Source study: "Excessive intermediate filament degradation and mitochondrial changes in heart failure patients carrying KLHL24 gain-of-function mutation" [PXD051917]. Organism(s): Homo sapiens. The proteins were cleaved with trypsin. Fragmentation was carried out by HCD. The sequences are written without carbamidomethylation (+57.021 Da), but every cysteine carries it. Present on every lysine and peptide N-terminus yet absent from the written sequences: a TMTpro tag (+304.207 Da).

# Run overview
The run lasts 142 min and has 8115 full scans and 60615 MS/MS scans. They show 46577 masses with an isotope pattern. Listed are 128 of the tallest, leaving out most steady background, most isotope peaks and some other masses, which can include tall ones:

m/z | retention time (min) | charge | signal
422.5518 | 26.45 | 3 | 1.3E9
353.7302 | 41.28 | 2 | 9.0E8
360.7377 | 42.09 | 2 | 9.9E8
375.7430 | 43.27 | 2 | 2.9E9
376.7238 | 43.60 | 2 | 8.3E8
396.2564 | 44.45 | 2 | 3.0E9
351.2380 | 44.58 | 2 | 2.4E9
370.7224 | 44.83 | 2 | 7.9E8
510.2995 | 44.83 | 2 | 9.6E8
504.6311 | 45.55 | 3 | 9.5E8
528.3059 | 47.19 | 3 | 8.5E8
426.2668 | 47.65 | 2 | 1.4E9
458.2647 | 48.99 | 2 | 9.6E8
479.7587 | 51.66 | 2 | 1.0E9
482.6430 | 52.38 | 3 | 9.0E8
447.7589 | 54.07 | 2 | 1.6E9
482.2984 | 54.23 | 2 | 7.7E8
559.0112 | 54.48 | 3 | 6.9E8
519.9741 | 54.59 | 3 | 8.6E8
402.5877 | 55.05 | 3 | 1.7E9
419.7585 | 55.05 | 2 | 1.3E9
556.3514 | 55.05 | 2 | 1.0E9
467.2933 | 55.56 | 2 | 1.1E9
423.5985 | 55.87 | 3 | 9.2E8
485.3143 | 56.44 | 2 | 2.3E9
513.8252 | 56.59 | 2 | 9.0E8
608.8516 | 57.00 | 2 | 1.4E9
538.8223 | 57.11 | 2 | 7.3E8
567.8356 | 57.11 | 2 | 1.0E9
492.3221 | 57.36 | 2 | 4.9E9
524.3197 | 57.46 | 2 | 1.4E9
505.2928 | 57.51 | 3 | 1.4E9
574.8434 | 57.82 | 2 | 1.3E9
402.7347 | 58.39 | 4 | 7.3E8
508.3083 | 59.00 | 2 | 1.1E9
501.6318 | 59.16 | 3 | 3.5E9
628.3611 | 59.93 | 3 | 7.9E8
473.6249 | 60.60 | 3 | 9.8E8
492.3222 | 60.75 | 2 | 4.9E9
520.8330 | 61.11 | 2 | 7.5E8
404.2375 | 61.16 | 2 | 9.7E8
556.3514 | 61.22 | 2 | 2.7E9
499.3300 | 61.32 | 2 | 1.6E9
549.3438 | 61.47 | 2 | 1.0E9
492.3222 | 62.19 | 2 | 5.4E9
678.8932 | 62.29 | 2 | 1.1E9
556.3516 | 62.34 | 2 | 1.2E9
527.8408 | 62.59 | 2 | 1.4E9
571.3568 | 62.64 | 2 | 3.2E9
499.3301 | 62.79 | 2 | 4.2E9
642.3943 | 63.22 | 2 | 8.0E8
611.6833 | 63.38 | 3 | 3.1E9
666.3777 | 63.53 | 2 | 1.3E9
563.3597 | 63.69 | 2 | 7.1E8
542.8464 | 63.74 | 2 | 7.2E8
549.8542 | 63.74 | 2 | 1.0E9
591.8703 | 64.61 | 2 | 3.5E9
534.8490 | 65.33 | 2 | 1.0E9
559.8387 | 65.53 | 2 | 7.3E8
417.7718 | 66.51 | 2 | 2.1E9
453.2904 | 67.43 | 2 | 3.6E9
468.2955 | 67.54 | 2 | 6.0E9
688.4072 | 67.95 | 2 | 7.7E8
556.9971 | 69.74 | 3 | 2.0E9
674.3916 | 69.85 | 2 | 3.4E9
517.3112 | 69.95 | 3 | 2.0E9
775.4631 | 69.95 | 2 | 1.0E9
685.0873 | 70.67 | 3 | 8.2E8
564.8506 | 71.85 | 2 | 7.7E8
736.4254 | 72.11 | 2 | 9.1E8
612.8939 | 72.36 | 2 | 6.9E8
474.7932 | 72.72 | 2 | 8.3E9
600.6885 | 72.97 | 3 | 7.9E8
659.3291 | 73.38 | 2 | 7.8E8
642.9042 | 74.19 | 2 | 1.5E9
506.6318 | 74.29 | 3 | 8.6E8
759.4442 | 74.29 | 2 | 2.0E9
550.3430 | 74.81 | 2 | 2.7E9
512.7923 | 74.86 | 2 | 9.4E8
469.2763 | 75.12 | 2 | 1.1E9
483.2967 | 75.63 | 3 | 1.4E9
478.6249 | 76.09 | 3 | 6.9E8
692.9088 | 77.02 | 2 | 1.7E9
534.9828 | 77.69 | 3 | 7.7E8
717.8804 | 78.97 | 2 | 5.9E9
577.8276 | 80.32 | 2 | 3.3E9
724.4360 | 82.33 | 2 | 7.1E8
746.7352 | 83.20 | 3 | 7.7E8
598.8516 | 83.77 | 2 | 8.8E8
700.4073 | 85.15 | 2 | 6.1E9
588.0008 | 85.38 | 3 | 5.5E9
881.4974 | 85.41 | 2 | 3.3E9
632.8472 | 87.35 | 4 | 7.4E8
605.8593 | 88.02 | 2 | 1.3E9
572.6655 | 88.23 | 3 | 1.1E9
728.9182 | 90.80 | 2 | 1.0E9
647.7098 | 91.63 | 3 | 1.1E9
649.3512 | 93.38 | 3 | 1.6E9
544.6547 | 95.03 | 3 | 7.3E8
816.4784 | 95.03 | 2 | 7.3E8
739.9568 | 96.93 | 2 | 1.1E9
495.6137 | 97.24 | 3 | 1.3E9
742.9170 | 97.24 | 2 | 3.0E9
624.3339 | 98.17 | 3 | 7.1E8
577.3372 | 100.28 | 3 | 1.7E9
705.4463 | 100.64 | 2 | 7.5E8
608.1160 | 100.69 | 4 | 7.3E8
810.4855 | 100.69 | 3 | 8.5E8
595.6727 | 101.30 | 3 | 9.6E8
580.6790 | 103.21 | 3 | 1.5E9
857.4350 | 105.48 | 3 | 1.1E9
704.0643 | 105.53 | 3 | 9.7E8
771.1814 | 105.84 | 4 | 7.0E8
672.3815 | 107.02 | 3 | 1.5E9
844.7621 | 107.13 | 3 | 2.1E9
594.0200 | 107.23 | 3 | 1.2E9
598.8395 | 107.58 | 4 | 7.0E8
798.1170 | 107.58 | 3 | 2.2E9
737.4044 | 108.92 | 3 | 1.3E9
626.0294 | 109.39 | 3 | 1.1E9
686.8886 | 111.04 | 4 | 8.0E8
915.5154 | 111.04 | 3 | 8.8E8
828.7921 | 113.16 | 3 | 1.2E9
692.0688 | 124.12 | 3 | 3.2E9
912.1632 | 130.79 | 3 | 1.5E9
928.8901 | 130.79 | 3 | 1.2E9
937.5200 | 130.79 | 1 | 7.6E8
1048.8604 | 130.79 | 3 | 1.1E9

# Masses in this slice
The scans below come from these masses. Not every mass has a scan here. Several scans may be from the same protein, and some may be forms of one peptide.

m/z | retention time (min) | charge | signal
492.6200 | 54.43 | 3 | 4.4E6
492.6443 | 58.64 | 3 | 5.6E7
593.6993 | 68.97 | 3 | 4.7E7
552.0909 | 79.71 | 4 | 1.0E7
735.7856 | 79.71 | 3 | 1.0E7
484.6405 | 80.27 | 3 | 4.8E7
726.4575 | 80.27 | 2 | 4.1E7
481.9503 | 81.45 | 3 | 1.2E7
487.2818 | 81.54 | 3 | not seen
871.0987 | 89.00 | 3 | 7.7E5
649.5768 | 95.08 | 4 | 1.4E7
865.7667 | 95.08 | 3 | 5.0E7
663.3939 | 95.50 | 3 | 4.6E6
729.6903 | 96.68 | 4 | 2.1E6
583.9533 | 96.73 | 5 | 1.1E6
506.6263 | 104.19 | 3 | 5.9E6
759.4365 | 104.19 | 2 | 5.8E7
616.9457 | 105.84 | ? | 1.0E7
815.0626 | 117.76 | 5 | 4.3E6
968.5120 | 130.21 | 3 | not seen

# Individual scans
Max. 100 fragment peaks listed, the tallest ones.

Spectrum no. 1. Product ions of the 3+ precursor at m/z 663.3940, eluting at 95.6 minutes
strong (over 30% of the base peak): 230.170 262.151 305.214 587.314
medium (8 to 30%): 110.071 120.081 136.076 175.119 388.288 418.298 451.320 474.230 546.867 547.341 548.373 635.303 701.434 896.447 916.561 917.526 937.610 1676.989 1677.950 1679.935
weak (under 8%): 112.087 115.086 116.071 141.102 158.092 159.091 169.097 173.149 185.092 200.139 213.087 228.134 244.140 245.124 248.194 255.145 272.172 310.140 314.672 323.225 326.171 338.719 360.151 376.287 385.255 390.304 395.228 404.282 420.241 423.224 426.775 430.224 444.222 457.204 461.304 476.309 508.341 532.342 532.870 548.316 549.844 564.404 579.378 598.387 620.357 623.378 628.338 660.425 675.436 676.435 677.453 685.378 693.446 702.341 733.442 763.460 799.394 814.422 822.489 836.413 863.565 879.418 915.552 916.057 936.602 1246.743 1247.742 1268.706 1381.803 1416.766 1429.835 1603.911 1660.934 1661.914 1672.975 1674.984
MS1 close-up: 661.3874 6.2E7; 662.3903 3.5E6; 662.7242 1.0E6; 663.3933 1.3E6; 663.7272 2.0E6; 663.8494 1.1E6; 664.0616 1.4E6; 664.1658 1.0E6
Peak labels: 262.151 (y2+) | 587.314 (y5+) | 305.214 (cleaved tag) | 896.447 (y8+) | 175.119 (y1+) | 547.341 (b2+) | 418.298 (b1+) | 474.230 (y4+) | 546.867 (b4++) | 701.434 (b7++) | 635.303 (PPDIPD internal) | 660.425 (b3+) | 310.140 (PPD internal) | 158.092 (y1-NH3+) | 245.124 (y2-NH3+) | 423.224 (PPDI internal) | 457.204 (y4-NH3+) | 390.304 (a1+) | 879.418 (y8-NH3+) | 799.394 (y7+) | 112.087 (imm(R-NH3)) | 675.436 (ELK internal) | 326.171 (PDI internal) | 702.341 (y6+) | 360.151 (y3-NH3+) | 244.140 (y2-H2O+)
Peptide candidates:
* LELKPPDIPDSR 0.99
Protein: Titin (TTN, Q8WZ42)
Further peaks fit a co-eluting peptide: VSELKEELK (3+), giving 451.320 (y1+) | 564.404 (y2+) | 620.357 (b3+) | 693.446 (y3+) | 733.442 (b4+) | 822.489 (y4+)

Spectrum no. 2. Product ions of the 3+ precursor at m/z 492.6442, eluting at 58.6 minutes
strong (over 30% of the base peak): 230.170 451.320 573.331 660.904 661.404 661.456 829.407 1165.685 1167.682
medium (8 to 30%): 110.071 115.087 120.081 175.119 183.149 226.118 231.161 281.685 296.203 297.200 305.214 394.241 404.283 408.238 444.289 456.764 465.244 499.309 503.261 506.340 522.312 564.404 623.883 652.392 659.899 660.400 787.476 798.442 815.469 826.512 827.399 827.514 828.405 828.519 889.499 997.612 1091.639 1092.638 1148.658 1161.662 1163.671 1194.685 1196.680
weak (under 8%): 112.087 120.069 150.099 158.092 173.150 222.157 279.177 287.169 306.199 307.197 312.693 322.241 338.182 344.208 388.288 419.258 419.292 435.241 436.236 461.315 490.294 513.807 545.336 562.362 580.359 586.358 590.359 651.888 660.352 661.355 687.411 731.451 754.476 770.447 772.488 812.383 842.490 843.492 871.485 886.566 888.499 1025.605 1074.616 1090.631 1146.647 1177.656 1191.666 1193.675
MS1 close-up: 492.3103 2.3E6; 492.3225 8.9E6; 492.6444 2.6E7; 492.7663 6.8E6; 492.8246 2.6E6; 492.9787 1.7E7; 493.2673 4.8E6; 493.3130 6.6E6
Peak labels: 451.320 (y1+) | 573.331 (b2-NH3+) | 661.456 (y3+) | 798.442 (b4-NH3+) | 456.764 (b5++) | 408.238 (b4++) | 305.214 (cleaved tag) | 997.612 (a6+) | 815.469 (b4+) | 787.476 (a4+) | 564.404 (y2+) | 231.161 (b1++) | 562.362 (a2+) | 687.411 (b3+) | 344.208 (b3++) | 886.566 (y5+) | 590.359 (b2+) | 1025.605 (b6+) | 112.087 (imm(R-NH3)) | 772.488 (y4-NH3+) | 287.169 (b2-NH3++) | 461.315 (b1+)
Peptide candidates:
* REPQPIK 0.99
Protein: Titin (TTN, Q8WZ42)

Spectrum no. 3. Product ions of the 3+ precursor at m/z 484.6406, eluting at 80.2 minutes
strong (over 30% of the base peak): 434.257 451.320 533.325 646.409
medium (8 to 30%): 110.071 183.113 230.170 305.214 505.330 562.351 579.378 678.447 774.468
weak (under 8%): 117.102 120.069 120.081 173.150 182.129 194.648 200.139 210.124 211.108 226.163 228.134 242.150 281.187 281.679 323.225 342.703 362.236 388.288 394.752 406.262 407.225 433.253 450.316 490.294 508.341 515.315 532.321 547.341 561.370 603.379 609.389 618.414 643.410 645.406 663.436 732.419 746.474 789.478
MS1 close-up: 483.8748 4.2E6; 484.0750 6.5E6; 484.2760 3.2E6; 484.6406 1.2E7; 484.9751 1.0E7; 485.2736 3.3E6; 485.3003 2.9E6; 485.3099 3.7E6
Peak labels: 533.325 (b2+) | 434.257 (b1+) | 646.409 (b3+) | 451.320 (y1+) | 579.378 (y2+) | 774.468 (b4+) | 562.351 (y2-NH3+) | 505.330 (a2+) | 678.447 (y3+) | 305.214 (cleaved tag) | 281.679 (y2-NH3++) | 618.414 (a3+) | 561.370 (y2-H2O+) | 406.262 (a1+) | 200.139 (QV-CO internal) | 746.474 (a4+) | 789.478 (y4-NH3+) | 226.163 (y1++) | 242.150 (IQ internal) | 228.134 (QV internal) | 515.315 (b2-H2O+)
Peptide candidates:
* EVIQVQK 0.99
Protein: Titin (TTN, Q8WZ42)

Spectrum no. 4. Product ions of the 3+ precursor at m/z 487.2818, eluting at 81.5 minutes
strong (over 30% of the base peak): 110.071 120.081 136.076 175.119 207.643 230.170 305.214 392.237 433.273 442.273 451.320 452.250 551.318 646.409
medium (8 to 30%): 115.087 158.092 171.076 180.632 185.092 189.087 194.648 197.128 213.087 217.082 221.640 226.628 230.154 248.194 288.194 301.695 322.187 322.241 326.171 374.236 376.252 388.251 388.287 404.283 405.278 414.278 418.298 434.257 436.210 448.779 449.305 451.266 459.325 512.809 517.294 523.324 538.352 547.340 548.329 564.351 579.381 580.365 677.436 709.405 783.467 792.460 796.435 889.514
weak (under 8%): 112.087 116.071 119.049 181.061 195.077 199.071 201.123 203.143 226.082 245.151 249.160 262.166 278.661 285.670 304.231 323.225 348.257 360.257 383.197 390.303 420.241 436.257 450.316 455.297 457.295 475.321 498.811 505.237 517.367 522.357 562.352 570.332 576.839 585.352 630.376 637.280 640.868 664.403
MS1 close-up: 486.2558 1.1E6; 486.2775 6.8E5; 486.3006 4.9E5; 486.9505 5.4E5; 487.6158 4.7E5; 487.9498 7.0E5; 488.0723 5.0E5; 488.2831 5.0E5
Peak labels: 452.250 (b1+) | 451.320 (y1+) | 305.214 (cleaved tag) | 551.318 (b2+) | 580.365 (y2+) | 523.324 (a2+) | 796.435 (y4+) | 709.405 (y3+) | 562.352 (y2-H2O+) | 664.403 (b3+)
Peptide candidates:
* M(+15.99)VISEEK 0.99
Protein: Titin (TTN, Q8WZ42)

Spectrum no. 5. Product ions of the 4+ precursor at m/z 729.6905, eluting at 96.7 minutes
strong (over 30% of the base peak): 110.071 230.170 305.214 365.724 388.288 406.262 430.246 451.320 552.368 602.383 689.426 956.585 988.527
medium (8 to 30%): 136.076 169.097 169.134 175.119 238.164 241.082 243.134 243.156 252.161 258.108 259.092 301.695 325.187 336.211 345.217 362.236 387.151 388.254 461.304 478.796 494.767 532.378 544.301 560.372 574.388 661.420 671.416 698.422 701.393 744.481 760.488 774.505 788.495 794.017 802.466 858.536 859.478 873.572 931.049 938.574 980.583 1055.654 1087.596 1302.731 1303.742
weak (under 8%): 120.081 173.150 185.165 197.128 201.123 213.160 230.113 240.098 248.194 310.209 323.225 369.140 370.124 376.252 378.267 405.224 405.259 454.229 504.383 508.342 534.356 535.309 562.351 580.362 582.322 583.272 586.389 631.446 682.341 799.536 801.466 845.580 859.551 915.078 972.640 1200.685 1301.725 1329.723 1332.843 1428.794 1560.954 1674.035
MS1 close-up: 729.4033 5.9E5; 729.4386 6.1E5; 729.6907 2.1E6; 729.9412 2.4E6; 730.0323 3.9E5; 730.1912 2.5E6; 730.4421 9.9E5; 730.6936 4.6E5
Peak labels: 602.383 (b3+) | 406.262 (b1+) | 552.368 (y2+) | 956.585 (y6+) | 110.071 (imm(H)) | 451.320 (y1+) | 689.426 (y3+) | 988.527 (b6+) | 305.214 (cleaved tag) | 661.420 (EVK internal) | 258.108 (QE internal) | 259.092 (EE internal) | 1087.596 (b7+) | 532.378 (VK internal) | 774.505 (IEVK internal) | 345.217 (y3++) | 241.082 (EE-H2O internal) | 859.478 (b5+) | 336.211 (y3-H2O++) | 574.388 (a3+) | 931.049 (b11++) | 478.796 (y6++) | 760.488 (EVKV internal) | 387.151 (QEE internal) | 169.097 (PA internal) | 858.536 (y10++) | 788.495 (y4+) | 938.574 (y6-H2O+) | 325.187 (PVQ internal) | 243.134 (IE internal) | 169.134 (PV-CO internal) | 794.017 (y9++) | 980.583 (b12++) | 671.416 (y3-H2O+) | 1055.654 (y7+) | 744.481 (y8++) | 583.272 (PVQEE internal) | 378.267 (a1+) | 631.446 (VKV internal) | 504.383 (VK-CO internal) | 369.140 (QEE-H2O internal) | 1329.723 (b9+) | 682.341 (PVQEEV internal) | 915.078 (y11++) | 185.165 (VI-CO internal) | 197.128 (PV internal) | 240.098 (QE-H2O internal) | 213.160 (VI internal) | 454.229 (PVQE internal) | 1200.685 (b8+) | 1301.725 (a9+) | 1428.794 (b10+) | 230.113 (QE-CO internal) | 405.224 (PAVH internal) | 534.356 (y2-H2O+)
Peptide candidates:
* TPVQEEVIEVKVPAVHTK 0.99
Protein: Titin (TTN, Q8WZ42)

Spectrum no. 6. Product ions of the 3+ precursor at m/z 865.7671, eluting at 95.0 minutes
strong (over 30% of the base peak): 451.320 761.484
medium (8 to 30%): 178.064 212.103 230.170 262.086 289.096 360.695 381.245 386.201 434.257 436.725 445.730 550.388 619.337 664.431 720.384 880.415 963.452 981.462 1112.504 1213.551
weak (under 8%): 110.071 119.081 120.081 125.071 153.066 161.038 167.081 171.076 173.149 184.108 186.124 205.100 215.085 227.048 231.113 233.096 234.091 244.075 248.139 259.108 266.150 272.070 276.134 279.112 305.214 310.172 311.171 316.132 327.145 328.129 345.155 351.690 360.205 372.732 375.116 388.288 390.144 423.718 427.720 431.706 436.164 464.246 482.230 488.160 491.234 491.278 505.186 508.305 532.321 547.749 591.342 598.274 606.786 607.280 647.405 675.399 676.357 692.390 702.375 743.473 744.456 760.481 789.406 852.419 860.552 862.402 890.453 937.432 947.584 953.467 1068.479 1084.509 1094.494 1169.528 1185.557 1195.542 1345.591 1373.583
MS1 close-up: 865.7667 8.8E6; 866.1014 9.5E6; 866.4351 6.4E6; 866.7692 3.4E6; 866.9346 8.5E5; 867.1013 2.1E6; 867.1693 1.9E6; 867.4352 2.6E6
Peak labels: 761.484 (y4+) | 451.320 (y1+) | 981.462 (b6+) | 619.337 (b3+) | 550.388 (y2+) | 720.384 (b4+) | 880.415 (b5+) | 212.103 (PN internal) | 1112.504 (b7+) | 664.431 (y3+) | 289.096 (CQ internal) | 963.452 (b6-H2O+) | 434.257 (b1+) | 1213.551 (b8+) | 262.086 (TC internal) | 381.245 (y4++) | 120.081 (imm(F)) | 305.214 (cleaved tag) | 390.144 (QTC internal) | 1195.542 (b8-H2O+) | 1084.509 (a7+) | 311.171 (VPN internal) | 1094.494 (b7-H2O+) | 852.419 (a5+) | 233.096 (TM internal) | 860.552 (y5+) | 744.456 (y4-NH3+) | 947.584 (y6+) | 953.467 (a6+) | 372.732 (y4-NH3++) | 491.278 (b2+) | 647.405 (y3-NH3+) | 591.342 (a3+) | 702.375 (b4-H2O+) | 184.108 (PN-CO internal) | 1373.583 (b9+) | 234.091 (TC-CO internal) | 276.134 (QF internal) | 244.075 (TC-H2O internal) | 862.402 (b5-H2O+) | 248.139 (QF-CO internal) | 205.100 (TM-CO internal) | 1345.591 (a9+) | 1185.557 (a8+) | 436.164 (CQF internal) | 692.390 (a4+) | 215.085 (TM-H2O internal) | 743.473 (y4-H2O+)
Peptide candidates:
* EGQTCTMTCQFSVPNVK 0.99
Protein: Titin (TTN, Q8WZ42)

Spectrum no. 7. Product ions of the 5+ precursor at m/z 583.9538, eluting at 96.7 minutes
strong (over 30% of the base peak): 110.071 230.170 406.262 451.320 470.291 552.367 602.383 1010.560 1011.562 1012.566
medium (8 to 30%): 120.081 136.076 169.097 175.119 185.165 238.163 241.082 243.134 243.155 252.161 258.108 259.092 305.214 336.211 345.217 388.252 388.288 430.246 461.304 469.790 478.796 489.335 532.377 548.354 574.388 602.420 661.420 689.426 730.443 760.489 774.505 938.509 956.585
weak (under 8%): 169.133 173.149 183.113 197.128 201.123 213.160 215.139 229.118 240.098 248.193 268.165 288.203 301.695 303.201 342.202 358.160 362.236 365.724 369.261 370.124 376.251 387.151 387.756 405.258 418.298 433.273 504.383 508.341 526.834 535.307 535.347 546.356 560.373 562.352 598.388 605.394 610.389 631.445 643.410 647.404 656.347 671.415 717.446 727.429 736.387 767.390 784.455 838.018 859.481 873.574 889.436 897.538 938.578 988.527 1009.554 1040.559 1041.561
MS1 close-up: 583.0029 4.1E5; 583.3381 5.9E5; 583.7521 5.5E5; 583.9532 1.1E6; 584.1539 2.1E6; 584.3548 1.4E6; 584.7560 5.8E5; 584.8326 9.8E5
Same neutral mass as scan 5, in a different charge state and at about the same time. Shared peaks include scan 5's b5+, b6+, y1+, y2+, y3+, y3++, y6+ and y6++.
Peak labels: 406.262 (b1+) | 602.383 (b3+) | 451.320 (y1+) | 110.071 (imm(H)) | 552.367 (y2+) | 956.585 (y6+) | 305.214 (cleaved tag) | 689.426 (y3+) | 661.420 (EVK internal) | 574.388 (a3+) | 478.796 (y6++) | 730.443 (b4+) | 345.217 (y3++) | 336.211 (y3-H2O++) | 469.790 (y6-H2O++) | 774.505 (IEVK internal) | 760.489 (EVKV internal) | 631.445 (VKV internal) | 610.389 (y11+++) | 643.410 (y12+++) | 268.165 (VPA internal) | 358.160 (EEV internal) | 387.151 (QEE internal) | 671.415 (y3-H2O+) | 342.202 (EVI internal) | 938.578 (y6-H2O+) | 988.527 (b6+) | 859.481 (b5+)
Peptide candidates:
* TPVQEEVIEVKVPAVHTK 0.99
Protein: Titin (TTN, Q8WZ42)

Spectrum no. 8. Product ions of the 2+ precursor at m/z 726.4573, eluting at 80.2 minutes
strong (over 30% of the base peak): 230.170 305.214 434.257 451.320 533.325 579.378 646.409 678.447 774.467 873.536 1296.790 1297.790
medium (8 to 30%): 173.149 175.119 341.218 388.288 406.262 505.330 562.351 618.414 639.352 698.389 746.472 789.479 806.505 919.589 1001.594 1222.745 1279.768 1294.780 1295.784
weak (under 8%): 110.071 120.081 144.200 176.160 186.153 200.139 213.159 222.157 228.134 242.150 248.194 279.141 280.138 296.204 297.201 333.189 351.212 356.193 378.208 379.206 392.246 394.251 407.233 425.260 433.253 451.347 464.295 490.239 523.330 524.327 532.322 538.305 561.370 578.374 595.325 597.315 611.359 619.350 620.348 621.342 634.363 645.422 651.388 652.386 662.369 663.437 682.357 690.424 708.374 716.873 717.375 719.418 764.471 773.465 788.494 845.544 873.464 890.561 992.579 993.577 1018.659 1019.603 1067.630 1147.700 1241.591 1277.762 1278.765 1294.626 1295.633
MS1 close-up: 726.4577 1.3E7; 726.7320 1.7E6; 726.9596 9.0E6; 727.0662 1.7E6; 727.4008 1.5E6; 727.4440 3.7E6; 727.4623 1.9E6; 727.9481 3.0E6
Same neutral mass as scan 3, at another charge and at about the same time. Recurring here: scan 3's b1+, b2+, b3+, b4+, y1+, y2+ and y3+.
Peak labels: 434.257 (b1+) | 533.325 (b2+) | 774.467 (b4+) | 646.409 (b3+) | 451.320 (y1+) | 579.378 (y2+) | 873.536 (b5+) | 678.447 (y3+) | 305.214 (cleaved tag) | 806.505 (y4+) | 505.330 (a2+) | 919.589 (y5+) | 1001.594 (b6+) | 406.262 (a1+) | 562.351 (y2-NH3+) | 746.472 (a4+) | 789.479 (y4-NH3+) | 618.414 (a3+) | 341.218 (VIQ internal) | 1018.659 (y6+) | 788.494 (y4-H2O+) | 845.544 (a5+) | 561.370 (y2-H2O+) | 242.150 (IQ internal) | 228.134 (QV internal) | 200.139 (QV-CO internal) | 356.193 (QVQ internal) | 213.159 (VI internal)
Peptide candidates:
* EVIQVQK 0.99
Protein: Titin (TTN, Q8WZ42)

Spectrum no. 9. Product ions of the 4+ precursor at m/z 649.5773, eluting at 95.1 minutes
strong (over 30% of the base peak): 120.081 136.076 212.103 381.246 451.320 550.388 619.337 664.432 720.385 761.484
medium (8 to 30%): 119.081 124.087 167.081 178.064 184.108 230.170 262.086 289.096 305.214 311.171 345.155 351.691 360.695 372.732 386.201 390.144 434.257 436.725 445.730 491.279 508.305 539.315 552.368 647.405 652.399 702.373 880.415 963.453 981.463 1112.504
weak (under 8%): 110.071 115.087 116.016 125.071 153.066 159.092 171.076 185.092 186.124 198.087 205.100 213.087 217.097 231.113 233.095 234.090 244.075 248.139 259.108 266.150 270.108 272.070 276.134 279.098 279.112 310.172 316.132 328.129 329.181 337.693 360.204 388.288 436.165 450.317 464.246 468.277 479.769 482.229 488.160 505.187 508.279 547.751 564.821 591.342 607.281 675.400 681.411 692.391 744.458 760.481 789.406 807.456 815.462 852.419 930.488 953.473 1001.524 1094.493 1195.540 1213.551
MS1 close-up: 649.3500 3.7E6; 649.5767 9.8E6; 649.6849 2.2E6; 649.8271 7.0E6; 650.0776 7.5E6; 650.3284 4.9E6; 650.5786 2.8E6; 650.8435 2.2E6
The same neutral mass as scan 6, in a different charge state and at about the same time. Shared peaks include scan 6's b6+, b7+, b8+, y1+, y2+, y3+, y4+ and y4++.
Peak labels: 451.320 (y1+) | 761.484 (y4+) | 619.337 (b3+) | 212.103 (PN internal) | 550.388 (y2+) | 664.432 (y3+) | 720.385 (b4+) | 381.246 (y4++) | 120.081 (imm(F)) | 434.257 (b1+) | 289.096 (CQ internal) | 981.463 (b6+) | 491.279 (b2+) | 880.415 (b5+) | 262.086 (TC internal) | 305.214 (cleaved tag) | 372.732 (y4-NH3++) | 539.315 (y7-NH3++) | 647.405 (y3-NH3+) | 184.108 (PN-CO internal) | 1112.504 (b7+) | 963.453 (b6-H2O+) | 390.144 (QTC internal) | 702.373 (b4-H2O+) | 311.171 (VPN internal) | 591.342 (a3+) | 1213.551 (b8+) | 233.095 (TM internal) | 744.458 (y4-NH3+) | 234.090 (TC-CO internal) | 276.134 (QF internal) | 244.075 (TC-H2O internal) | 852.419 (a5+) | 692.391 (a4+) | 436.165 (CQF internal) | 205.100 (TM-CO internal) | 1094.493 (b7-H2O+) | 248.139 (QF-CO internal) | 953.473 (a6+) | 1195.540 (b8-H2O+)
Peptide candidates:
* EGQTCTMTCQFSVPNVK 0.99
Protein: Titin (TTN, Q8WZ42)
Further peaks fit a co-eluting peptide: YALYDATYETK (3+), giving 552.368 (y2+) | 652.399 (b3+) | 681.411 (y3+) | 815.462 (b4+) | 930.488 (b5+) | 1001.524 (b6+)

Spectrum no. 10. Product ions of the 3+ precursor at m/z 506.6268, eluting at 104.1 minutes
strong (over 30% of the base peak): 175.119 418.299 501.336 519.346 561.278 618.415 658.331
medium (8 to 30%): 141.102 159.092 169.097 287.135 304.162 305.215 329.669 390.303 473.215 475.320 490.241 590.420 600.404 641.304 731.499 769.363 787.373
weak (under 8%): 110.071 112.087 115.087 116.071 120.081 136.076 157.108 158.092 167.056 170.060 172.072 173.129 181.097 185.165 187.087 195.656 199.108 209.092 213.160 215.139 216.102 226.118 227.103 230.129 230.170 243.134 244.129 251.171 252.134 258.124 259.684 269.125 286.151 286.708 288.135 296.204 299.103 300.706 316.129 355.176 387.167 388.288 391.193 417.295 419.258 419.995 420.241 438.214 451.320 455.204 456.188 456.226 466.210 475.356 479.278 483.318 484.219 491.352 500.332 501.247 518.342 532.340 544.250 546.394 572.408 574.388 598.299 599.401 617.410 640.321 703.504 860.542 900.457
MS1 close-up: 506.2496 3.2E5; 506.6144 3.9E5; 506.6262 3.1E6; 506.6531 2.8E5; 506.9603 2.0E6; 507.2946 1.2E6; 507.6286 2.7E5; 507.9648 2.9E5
Peak labels: 658.331 (y5+) | 519.346 (b2+) | 618.415 (b3+) | 175.119 (y1+) | 418.299 (b1+) | 561.278 (y4+) | 501.336 (b2-H2O+) | 159.092 (imm(W)) | 600.404 (b3-H2O+) | 490.241 (y3+) | 590.420 (a3+) | 731.499 (b4+) | 787.373 (y6+) | 141.102 (PA-CO internal) | 169.097 (PA internal) | 305.215 (cleaved tag) | 329.669 (y5++) | 769.363 (y6-H2O+) | 304.162 (y2+) | 390.303 (a1+) | 473.215 (y3-NH3+) | 641.304 (y5-NH3+) | 287.135 (y2-NH3+) | 900.457 (y7+) | 355.176 (PAW internal) | 484.219 (EPAW internal) | 215.139 (IE-CO internal) | 158.092 (y1-NH3+) | 243.134 (IE internal) | 258.124 (AW internal) | 316.129 (WE internal) | 209.092 (EP-H2O internal) | 491.352 (a2+) | 230.129 (AW-CO internal) | 112.087 (imm(R-NH3)) | 860.542 (b5+) | 185.165 (VI-CO internal) | 703.504 (a4+) | 640.321 (y5-H2O+) | 544.250 (y4-NH3+) | 227.103 (EP internal) | 288.135 (WE-CO internal) | 157.108 (y1-H2O+) | 387.167 (AWE internal) | 199.108 (EP-CO internal) | 213.160 (VI internal) | 286.151 (y2-H2O+)
Peptide candidates:
* LTVIEPAWER 0.99
Protein: Titin (TTN, Q8WZ42)

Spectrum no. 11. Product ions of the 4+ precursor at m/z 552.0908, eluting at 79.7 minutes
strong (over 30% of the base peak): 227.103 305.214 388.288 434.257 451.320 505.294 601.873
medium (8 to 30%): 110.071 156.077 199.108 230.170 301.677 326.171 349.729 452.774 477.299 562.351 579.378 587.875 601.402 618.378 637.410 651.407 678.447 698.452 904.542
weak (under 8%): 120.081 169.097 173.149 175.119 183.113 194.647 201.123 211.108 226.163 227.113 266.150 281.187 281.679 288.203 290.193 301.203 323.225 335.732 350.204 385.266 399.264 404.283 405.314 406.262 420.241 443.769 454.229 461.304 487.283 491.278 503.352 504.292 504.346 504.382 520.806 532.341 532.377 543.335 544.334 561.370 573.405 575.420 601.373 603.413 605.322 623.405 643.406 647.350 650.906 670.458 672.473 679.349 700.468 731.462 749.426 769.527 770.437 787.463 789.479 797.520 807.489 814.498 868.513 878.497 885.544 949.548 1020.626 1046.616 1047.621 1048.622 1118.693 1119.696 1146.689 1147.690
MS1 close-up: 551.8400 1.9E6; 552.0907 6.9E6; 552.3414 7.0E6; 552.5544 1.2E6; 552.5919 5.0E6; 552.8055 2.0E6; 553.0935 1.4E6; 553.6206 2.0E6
Peak labels: 505.294 (b2+) | 601.873 (b6++) | 451.320 (y1+) | 227.103 (PE internal) | 434.257 (b1+) | 305.214 (cleaved tag) | 579.378 (y2+) | 904.542 (y5+) | 678.447 (y3+) | 199.108 (PE-CO internal) | 651.407 (b7++) | 601.402 (PAK internal) | 562.351 (y2-NH3+) | 326.171 (VPE internal) | 698.452 (PPAK internal) | 452.774 (y5++) | 477.299 (a2+) | 807.489 (y4+) | 281.679 (y2-NH3++) | 504.346 (AK internal) | 797.520 (PPAKV internal) | 700.468 (PAKV internal) | 406.262 (a1+) | 532.377 (KV internal) | 770.437 (b5+) | 561.370 (y2-H2O+) | 504.382 (KV-CO internal) | 789.479 (y4-H2O+) | 266.150 (APP internal) | 487.283 (b2-H2O+) | 454.229 (PEVQ internal) | 603.413 (AKV internal) | 443.769 (y5-H2O++) | 169.097 (AP internal) | 290.193 (y2++) | 226.163 (y1++)
Peptide candidates:
* EAPPAKVPEVQK 0.99
Protein: Titin (TTN, Q8WZ42)

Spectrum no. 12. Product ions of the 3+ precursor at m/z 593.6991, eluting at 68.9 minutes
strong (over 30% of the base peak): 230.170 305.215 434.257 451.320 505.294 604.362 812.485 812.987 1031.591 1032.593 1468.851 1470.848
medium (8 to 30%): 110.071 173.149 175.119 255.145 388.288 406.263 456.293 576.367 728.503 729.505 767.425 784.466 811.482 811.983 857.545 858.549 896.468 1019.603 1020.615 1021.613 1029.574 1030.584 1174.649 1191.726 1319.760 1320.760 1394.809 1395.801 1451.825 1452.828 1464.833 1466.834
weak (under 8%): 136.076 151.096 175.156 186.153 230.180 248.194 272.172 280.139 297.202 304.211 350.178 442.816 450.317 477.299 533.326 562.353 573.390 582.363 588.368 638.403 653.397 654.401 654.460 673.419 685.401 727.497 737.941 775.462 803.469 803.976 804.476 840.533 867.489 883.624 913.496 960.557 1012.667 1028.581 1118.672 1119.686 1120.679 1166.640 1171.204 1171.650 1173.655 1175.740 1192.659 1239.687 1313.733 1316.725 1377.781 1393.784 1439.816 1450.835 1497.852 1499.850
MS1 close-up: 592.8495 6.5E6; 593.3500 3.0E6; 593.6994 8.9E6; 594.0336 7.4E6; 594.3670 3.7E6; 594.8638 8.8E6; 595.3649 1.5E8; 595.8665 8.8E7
Peak labels: 451.320 (y1+) | 434.257 (b1+) | 305.215 (cleaved tag) | 505.294 (b2+) | 604.362 (b3+) | 896.468 (b5+) | 767.425 (b4+) | 406.263 (a1+) | 576.367 (a3+) | 588.368 (y4++) | 136.076 (imm(Y)) | 883.624 (y2+) | 477.299 (a2+) | 673.419 (y6++) | 1012.667 (y3+)
Peptide candidates:
* EAVYEKK 0.99
Protein: Titin (TTN, Q8WZ42)

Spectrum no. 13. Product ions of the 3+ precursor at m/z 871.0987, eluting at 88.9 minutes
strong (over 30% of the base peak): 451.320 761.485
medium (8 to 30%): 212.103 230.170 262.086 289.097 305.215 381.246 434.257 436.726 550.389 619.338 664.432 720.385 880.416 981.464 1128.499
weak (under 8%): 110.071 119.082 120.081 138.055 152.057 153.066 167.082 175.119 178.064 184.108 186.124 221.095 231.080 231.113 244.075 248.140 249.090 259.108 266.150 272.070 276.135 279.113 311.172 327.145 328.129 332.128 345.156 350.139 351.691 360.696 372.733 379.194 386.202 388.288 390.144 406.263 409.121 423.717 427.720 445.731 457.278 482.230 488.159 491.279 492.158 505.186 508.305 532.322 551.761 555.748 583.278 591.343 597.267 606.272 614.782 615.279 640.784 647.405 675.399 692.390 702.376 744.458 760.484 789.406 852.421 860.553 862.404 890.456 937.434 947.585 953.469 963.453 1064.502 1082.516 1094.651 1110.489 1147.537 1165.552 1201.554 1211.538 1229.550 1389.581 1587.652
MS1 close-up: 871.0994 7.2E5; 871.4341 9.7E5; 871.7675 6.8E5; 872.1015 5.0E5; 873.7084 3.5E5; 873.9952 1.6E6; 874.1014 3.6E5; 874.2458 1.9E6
Compared with scan 9, this peptide measures about 15.99 Da heavier. Shared peaks include that scan's b4+, b5+, b6+, y1+, y2+, y3+, y4+ and y4++. Moved by the same mass: scan 9's b7+ to 1128.499, b8+ to 1229.550.
Peak labels: 761.485 (y4+) | 451.320 (y1+) | 619.338 (b3+) | 720.385 (b4+) | 880.416 (b5+) | 981.464 (b6+) | 550.389 (y2+) | 212.103 (PN internal) | 664.432 (y3+) | 434.257 (b1+) | 1128.499 (b7+) | 381.246 (y4++) | 289.097 (CQ internal) | 262.086 (TC internal) | 305.215 (cleaved tag) | 963.453 (b6-H2O+) | 249.090 (TM(+15.99) internal) | 120.081 (imm(F)) | 1229.550 (b8+) | 852.421 (a5+) | 311.172 (VPN internal) | 231.080 (TM(+15.99)-H2O internal) | 1064.502 (b7-CH4SO+) | 947.585 (y6+) | 591.343 (a3+) | 860.553 (y5+) | 390.144 (QTC internal) | 744.458 (y4-NH3+) | 491.279 (b2+) | 372.733 (y4-NH3++) | 184.108 (PN-CO internal) | 332.128 (TM(+15.99)T-H2O internal) | 647.405 (y3-NH3+) | 692.390 (a4+) | 1165.552 (b8-CH4SO+) | 702.376 (b4-H2O+) | 953.469 (a6+) | 862.404 (b5-H2O+) | 1110.489 (b7-H2O+) | 248.140 (QF-CO internal) | 1211.538 (b8-H2O+) | 409.121 (CTM(+15.99) internal) | 350.139 (TM(+15.99)T internal) | 406.263 (a1+) | 244.075 (TC-H2O internal) | 221.095 (TM(+15.99)-CO internal) | 1389.581 (b9+) | 1201.554 (a8+) | 276.135 (QF internal) | 1094.651 (y7+)
Peptide candidates:
* EGQTCTM(+15.99)TCQFSVPNVK 0.99
Protein: Titin (TTN, Q8WZ42)

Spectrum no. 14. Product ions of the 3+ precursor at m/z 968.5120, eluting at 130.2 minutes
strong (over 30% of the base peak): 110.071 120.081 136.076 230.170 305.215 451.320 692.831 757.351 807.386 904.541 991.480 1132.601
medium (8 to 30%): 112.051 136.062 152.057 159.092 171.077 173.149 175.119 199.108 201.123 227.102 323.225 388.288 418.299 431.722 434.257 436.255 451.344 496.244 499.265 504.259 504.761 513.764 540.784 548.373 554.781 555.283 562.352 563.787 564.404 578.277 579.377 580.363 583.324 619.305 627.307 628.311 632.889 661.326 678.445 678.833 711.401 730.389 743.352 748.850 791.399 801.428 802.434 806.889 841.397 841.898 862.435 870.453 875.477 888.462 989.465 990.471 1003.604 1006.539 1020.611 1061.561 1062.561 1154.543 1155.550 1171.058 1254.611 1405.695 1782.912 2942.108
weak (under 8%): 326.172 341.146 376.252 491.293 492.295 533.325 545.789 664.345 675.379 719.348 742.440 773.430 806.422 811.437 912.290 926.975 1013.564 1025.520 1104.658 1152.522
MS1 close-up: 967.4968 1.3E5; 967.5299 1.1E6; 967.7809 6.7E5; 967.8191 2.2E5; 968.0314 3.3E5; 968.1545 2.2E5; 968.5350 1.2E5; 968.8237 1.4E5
Peak labels: 451.320 (y1+) | 904.541 (y5+) | 110.071 (imm(H)) | 757.351 (b10++) | 305.215 (cleaved tag) | 692.831 (b9++) | 120.081 (imm(F)) | 807.386 (b11++ isotope) | 841.898 (b12-H2O++ isotope) | 628.311 (b8++) | 841.397 (b12-H2O++) | 619.305 (b8-H2O++) | 888.462 (b5+) | 563.787 (b7++) | 579.377 (y2+) | 678.445 (y3+) | 562.352 (y2-NH3+) | 555.283 (b7-H2O++ isotope) | 802.434 (b4+ isotope) | 730.389 (b3+) | 1003.604 (y6+) | 806.889 (b11++) | 801.428 (b4+) | 583.324 (b2+) | 870.453 (b5-H2O+) | 436.255 (b1+) | 504.761 (b6-H2O++ isotope) | 504.259 (b6-H2O++) | 554.781 (b7-H2O++) | 1104.658 (y7+) | 1025.520 (b6+) | 773.430 (a4+) | 326.172 (VPE internal)
Peptide candidates:
* MFFASHTEEEVSVTVPEVQK isolated at M+1 0.99
Protein: Titin (TTN, Q8WZ42)

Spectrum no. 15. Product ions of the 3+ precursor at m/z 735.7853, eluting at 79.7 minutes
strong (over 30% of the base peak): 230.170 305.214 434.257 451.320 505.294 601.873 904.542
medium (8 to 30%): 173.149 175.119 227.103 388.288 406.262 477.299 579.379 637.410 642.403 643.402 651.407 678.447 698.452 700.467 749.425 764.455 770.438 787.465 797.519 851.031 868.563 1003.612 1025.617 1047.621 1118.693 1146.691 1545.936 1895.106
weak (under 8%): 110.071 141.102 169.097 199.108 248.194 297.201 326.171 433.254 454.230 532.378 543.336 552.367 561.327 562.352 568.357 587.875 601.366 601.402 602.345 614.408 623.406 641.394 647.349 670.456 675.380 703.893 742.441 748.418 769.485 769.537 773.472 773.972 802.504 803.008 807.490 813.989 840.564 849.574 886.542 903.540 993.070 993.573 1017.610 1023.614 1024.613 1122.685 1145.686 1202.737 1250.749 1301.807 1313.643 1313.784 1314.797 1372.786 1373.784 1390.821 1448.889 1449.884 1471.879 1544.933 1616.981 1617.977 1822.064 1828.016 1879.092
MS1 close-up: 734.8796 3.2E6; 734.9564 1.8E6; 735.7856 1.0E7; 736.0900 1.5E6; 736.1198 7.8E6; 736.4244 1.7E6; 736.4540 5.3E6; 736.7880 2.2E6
Same neutral mass as scan 11, in a different charge state and at about the same time. Recurring here: that scan's b5+, b6++, b7++, y1+, y2+, y3+, y4+ and y5+.
Peak labels: 904.542 (y5+) | 434.257 (b1+) | 505.294 (b2+) | 451.320 (y1+) | 601.873 (b6++) | 305.214 (cleaved tag) | 651.407 (b7++) | 678.447 (y3+) | 698.452 (PPAK internal) | 579.379 (y2+) | 797.519 (PPAKV internal) | 851.031 (y10++) | 1003.612 (y6+) | 406.262 (a1+) | 477.299 (a2+) | 770.438 (b5+) | 227.103 (PE internal) | 764.455 (b9++) | 642.403 (b7-H2O++) | 700.467 (PAKV internal) | 562.352 (y2-NH3+) | 807.490 (y4+) | 602.345 (b3+) | 1202.737 (b6+) | 803.008 (y9++ isotope) | 1301.807 (b7+) | 742.441 (a5+) | 886.542 (y11++) | 532.378 (KV internal) | 802.504 (y9++) | 813.989 (b10++) | 326.171 (VPE internal) | 199.108 (PE-CO internal) | 454.230 (PEVQ internal) | 141.102 (AP-CO internal) | 601.402 (PAK internal) | 169.097 (AP internal)
Peptide candidates:
* EAPPAKVPEVQK 0.99
Protein: Titin (TTN, Q8WZ42)

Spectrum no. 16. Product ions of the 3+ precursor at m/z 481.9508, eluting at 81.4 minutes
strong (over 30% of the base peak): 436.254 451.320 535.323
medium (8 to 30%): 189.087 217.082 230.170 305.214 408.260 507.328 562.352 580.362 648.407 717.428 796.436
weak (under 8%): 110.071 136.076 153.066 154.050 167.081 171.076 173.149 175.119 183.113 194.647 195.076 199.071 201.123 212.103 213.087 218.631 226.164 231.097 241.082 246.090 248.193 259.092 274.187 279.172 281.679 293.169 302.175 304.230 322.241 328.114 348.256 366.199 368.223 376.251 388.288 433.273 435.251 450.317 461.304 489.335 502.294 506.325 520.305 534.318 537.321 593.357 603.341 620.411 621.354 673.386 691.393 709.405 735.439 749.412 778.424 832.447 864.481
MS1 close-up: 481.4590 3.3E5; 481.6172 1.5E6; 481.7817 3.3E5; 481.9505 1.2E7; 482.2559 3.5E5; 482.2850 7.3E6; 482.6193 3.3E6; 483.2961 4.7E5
Against scan 4, the neutral mass is about 15.99 Da lighter. The peaks in common include that scan's y1+, y2+, y3+ and y4+. Shifted by that mass: that scan's b1+ to 436.254, b2+ to 535.323, b3+ to 648.407.
Peak labels: 535.323 (b2+) | 436.254 (b1+) | 451.320 (y1+) | 580.362 (y2+) | 648.407 (b3+) | 305.214 (cleaved tag) | 189.087 (SE-CO internal) | 507.328 (a2+) | 408.260 (a1+) | 717.428 (b4-H2O+) | 217.082 (SE internal) | 796.436 (y4+) | 562.352 (y2-H2O+) | 709.405 (y3+) | 281.679 (y2-H2O++) | 735.439 (b4+) | 199.071 (SE-H2O internal) | 691.393 (y3-H2O+) | 226.164 (y1++) | 620.411 (a3+) | 241.082 (EE-H2O internal) | 183.113 (IS-H2O internal) | 778.424 (y4-H2O+) | 201.123 (IS internal) | 231.097 (EE-CO internal) | 864.481 (b5+) | 259.092 (EE internal)
Peptide candidates:
* MVISEEK 0.99
Protein: Titin (TTN, Q8WZ42)

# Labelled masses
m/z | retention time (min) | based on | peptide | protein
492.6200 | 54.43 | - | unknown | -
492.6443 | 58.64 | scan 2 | REPQPIK | TTN
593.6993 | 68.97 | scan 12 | EAVYEKK | TTN
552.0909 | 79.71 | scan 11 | EAPPAKVPEVQK | TTN
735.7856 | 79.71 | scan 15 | EAPPAKVPEVQK | TTN
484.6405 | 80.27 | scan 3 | EVIQVQK | TTN
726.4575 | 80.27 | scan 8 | EVIQVQK | TTN
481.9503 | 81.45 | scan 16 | MVISEEK | TTN
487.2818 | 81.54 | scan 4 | M(+15.99)VISEEK | TTN
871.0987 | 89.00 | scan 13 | EGQTCTM(+15.99)TCQFSVPNVK | TTN
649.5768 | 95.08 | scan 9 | EGQTCTMTCQFSVPNVK | TTN
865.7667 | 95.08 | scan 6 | EGQTCTMTCQFSVPNVK | TTN
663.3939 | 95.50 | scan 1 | LELKPPDIPDSR | TTN
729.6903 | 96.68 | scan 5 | TPVQEEVIEVKVPAVHTK | TTN
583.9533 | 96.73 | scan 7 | TPVQEEVIEVKVPAVHTK | TTN
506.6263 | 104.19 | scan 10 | LTVIEPAWER | TTN
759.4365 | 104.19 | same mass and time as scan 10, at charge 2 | LTVIEPAWER | TTN
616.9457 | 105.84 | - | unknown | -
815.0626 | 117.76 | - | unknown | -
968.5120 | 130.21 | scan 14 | MFFASHTEEEVSVTVPEVQK isolated at M+1 | TTN

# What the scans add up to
- Scans 1, 2, 3, 4, 5, 6, 7, 8, 9, 10, 11, 12, 13, 14, 15 and 16: 10 peptides of Titin (TTN, Q8WZ42). These scans cover residues 9667-9676, 9685-9701, 9857-9868, 9980-9986, 10075-10081, 10148-10165, 10167-10193, 10293-10304 and 10639-10645 of its 34350 residues.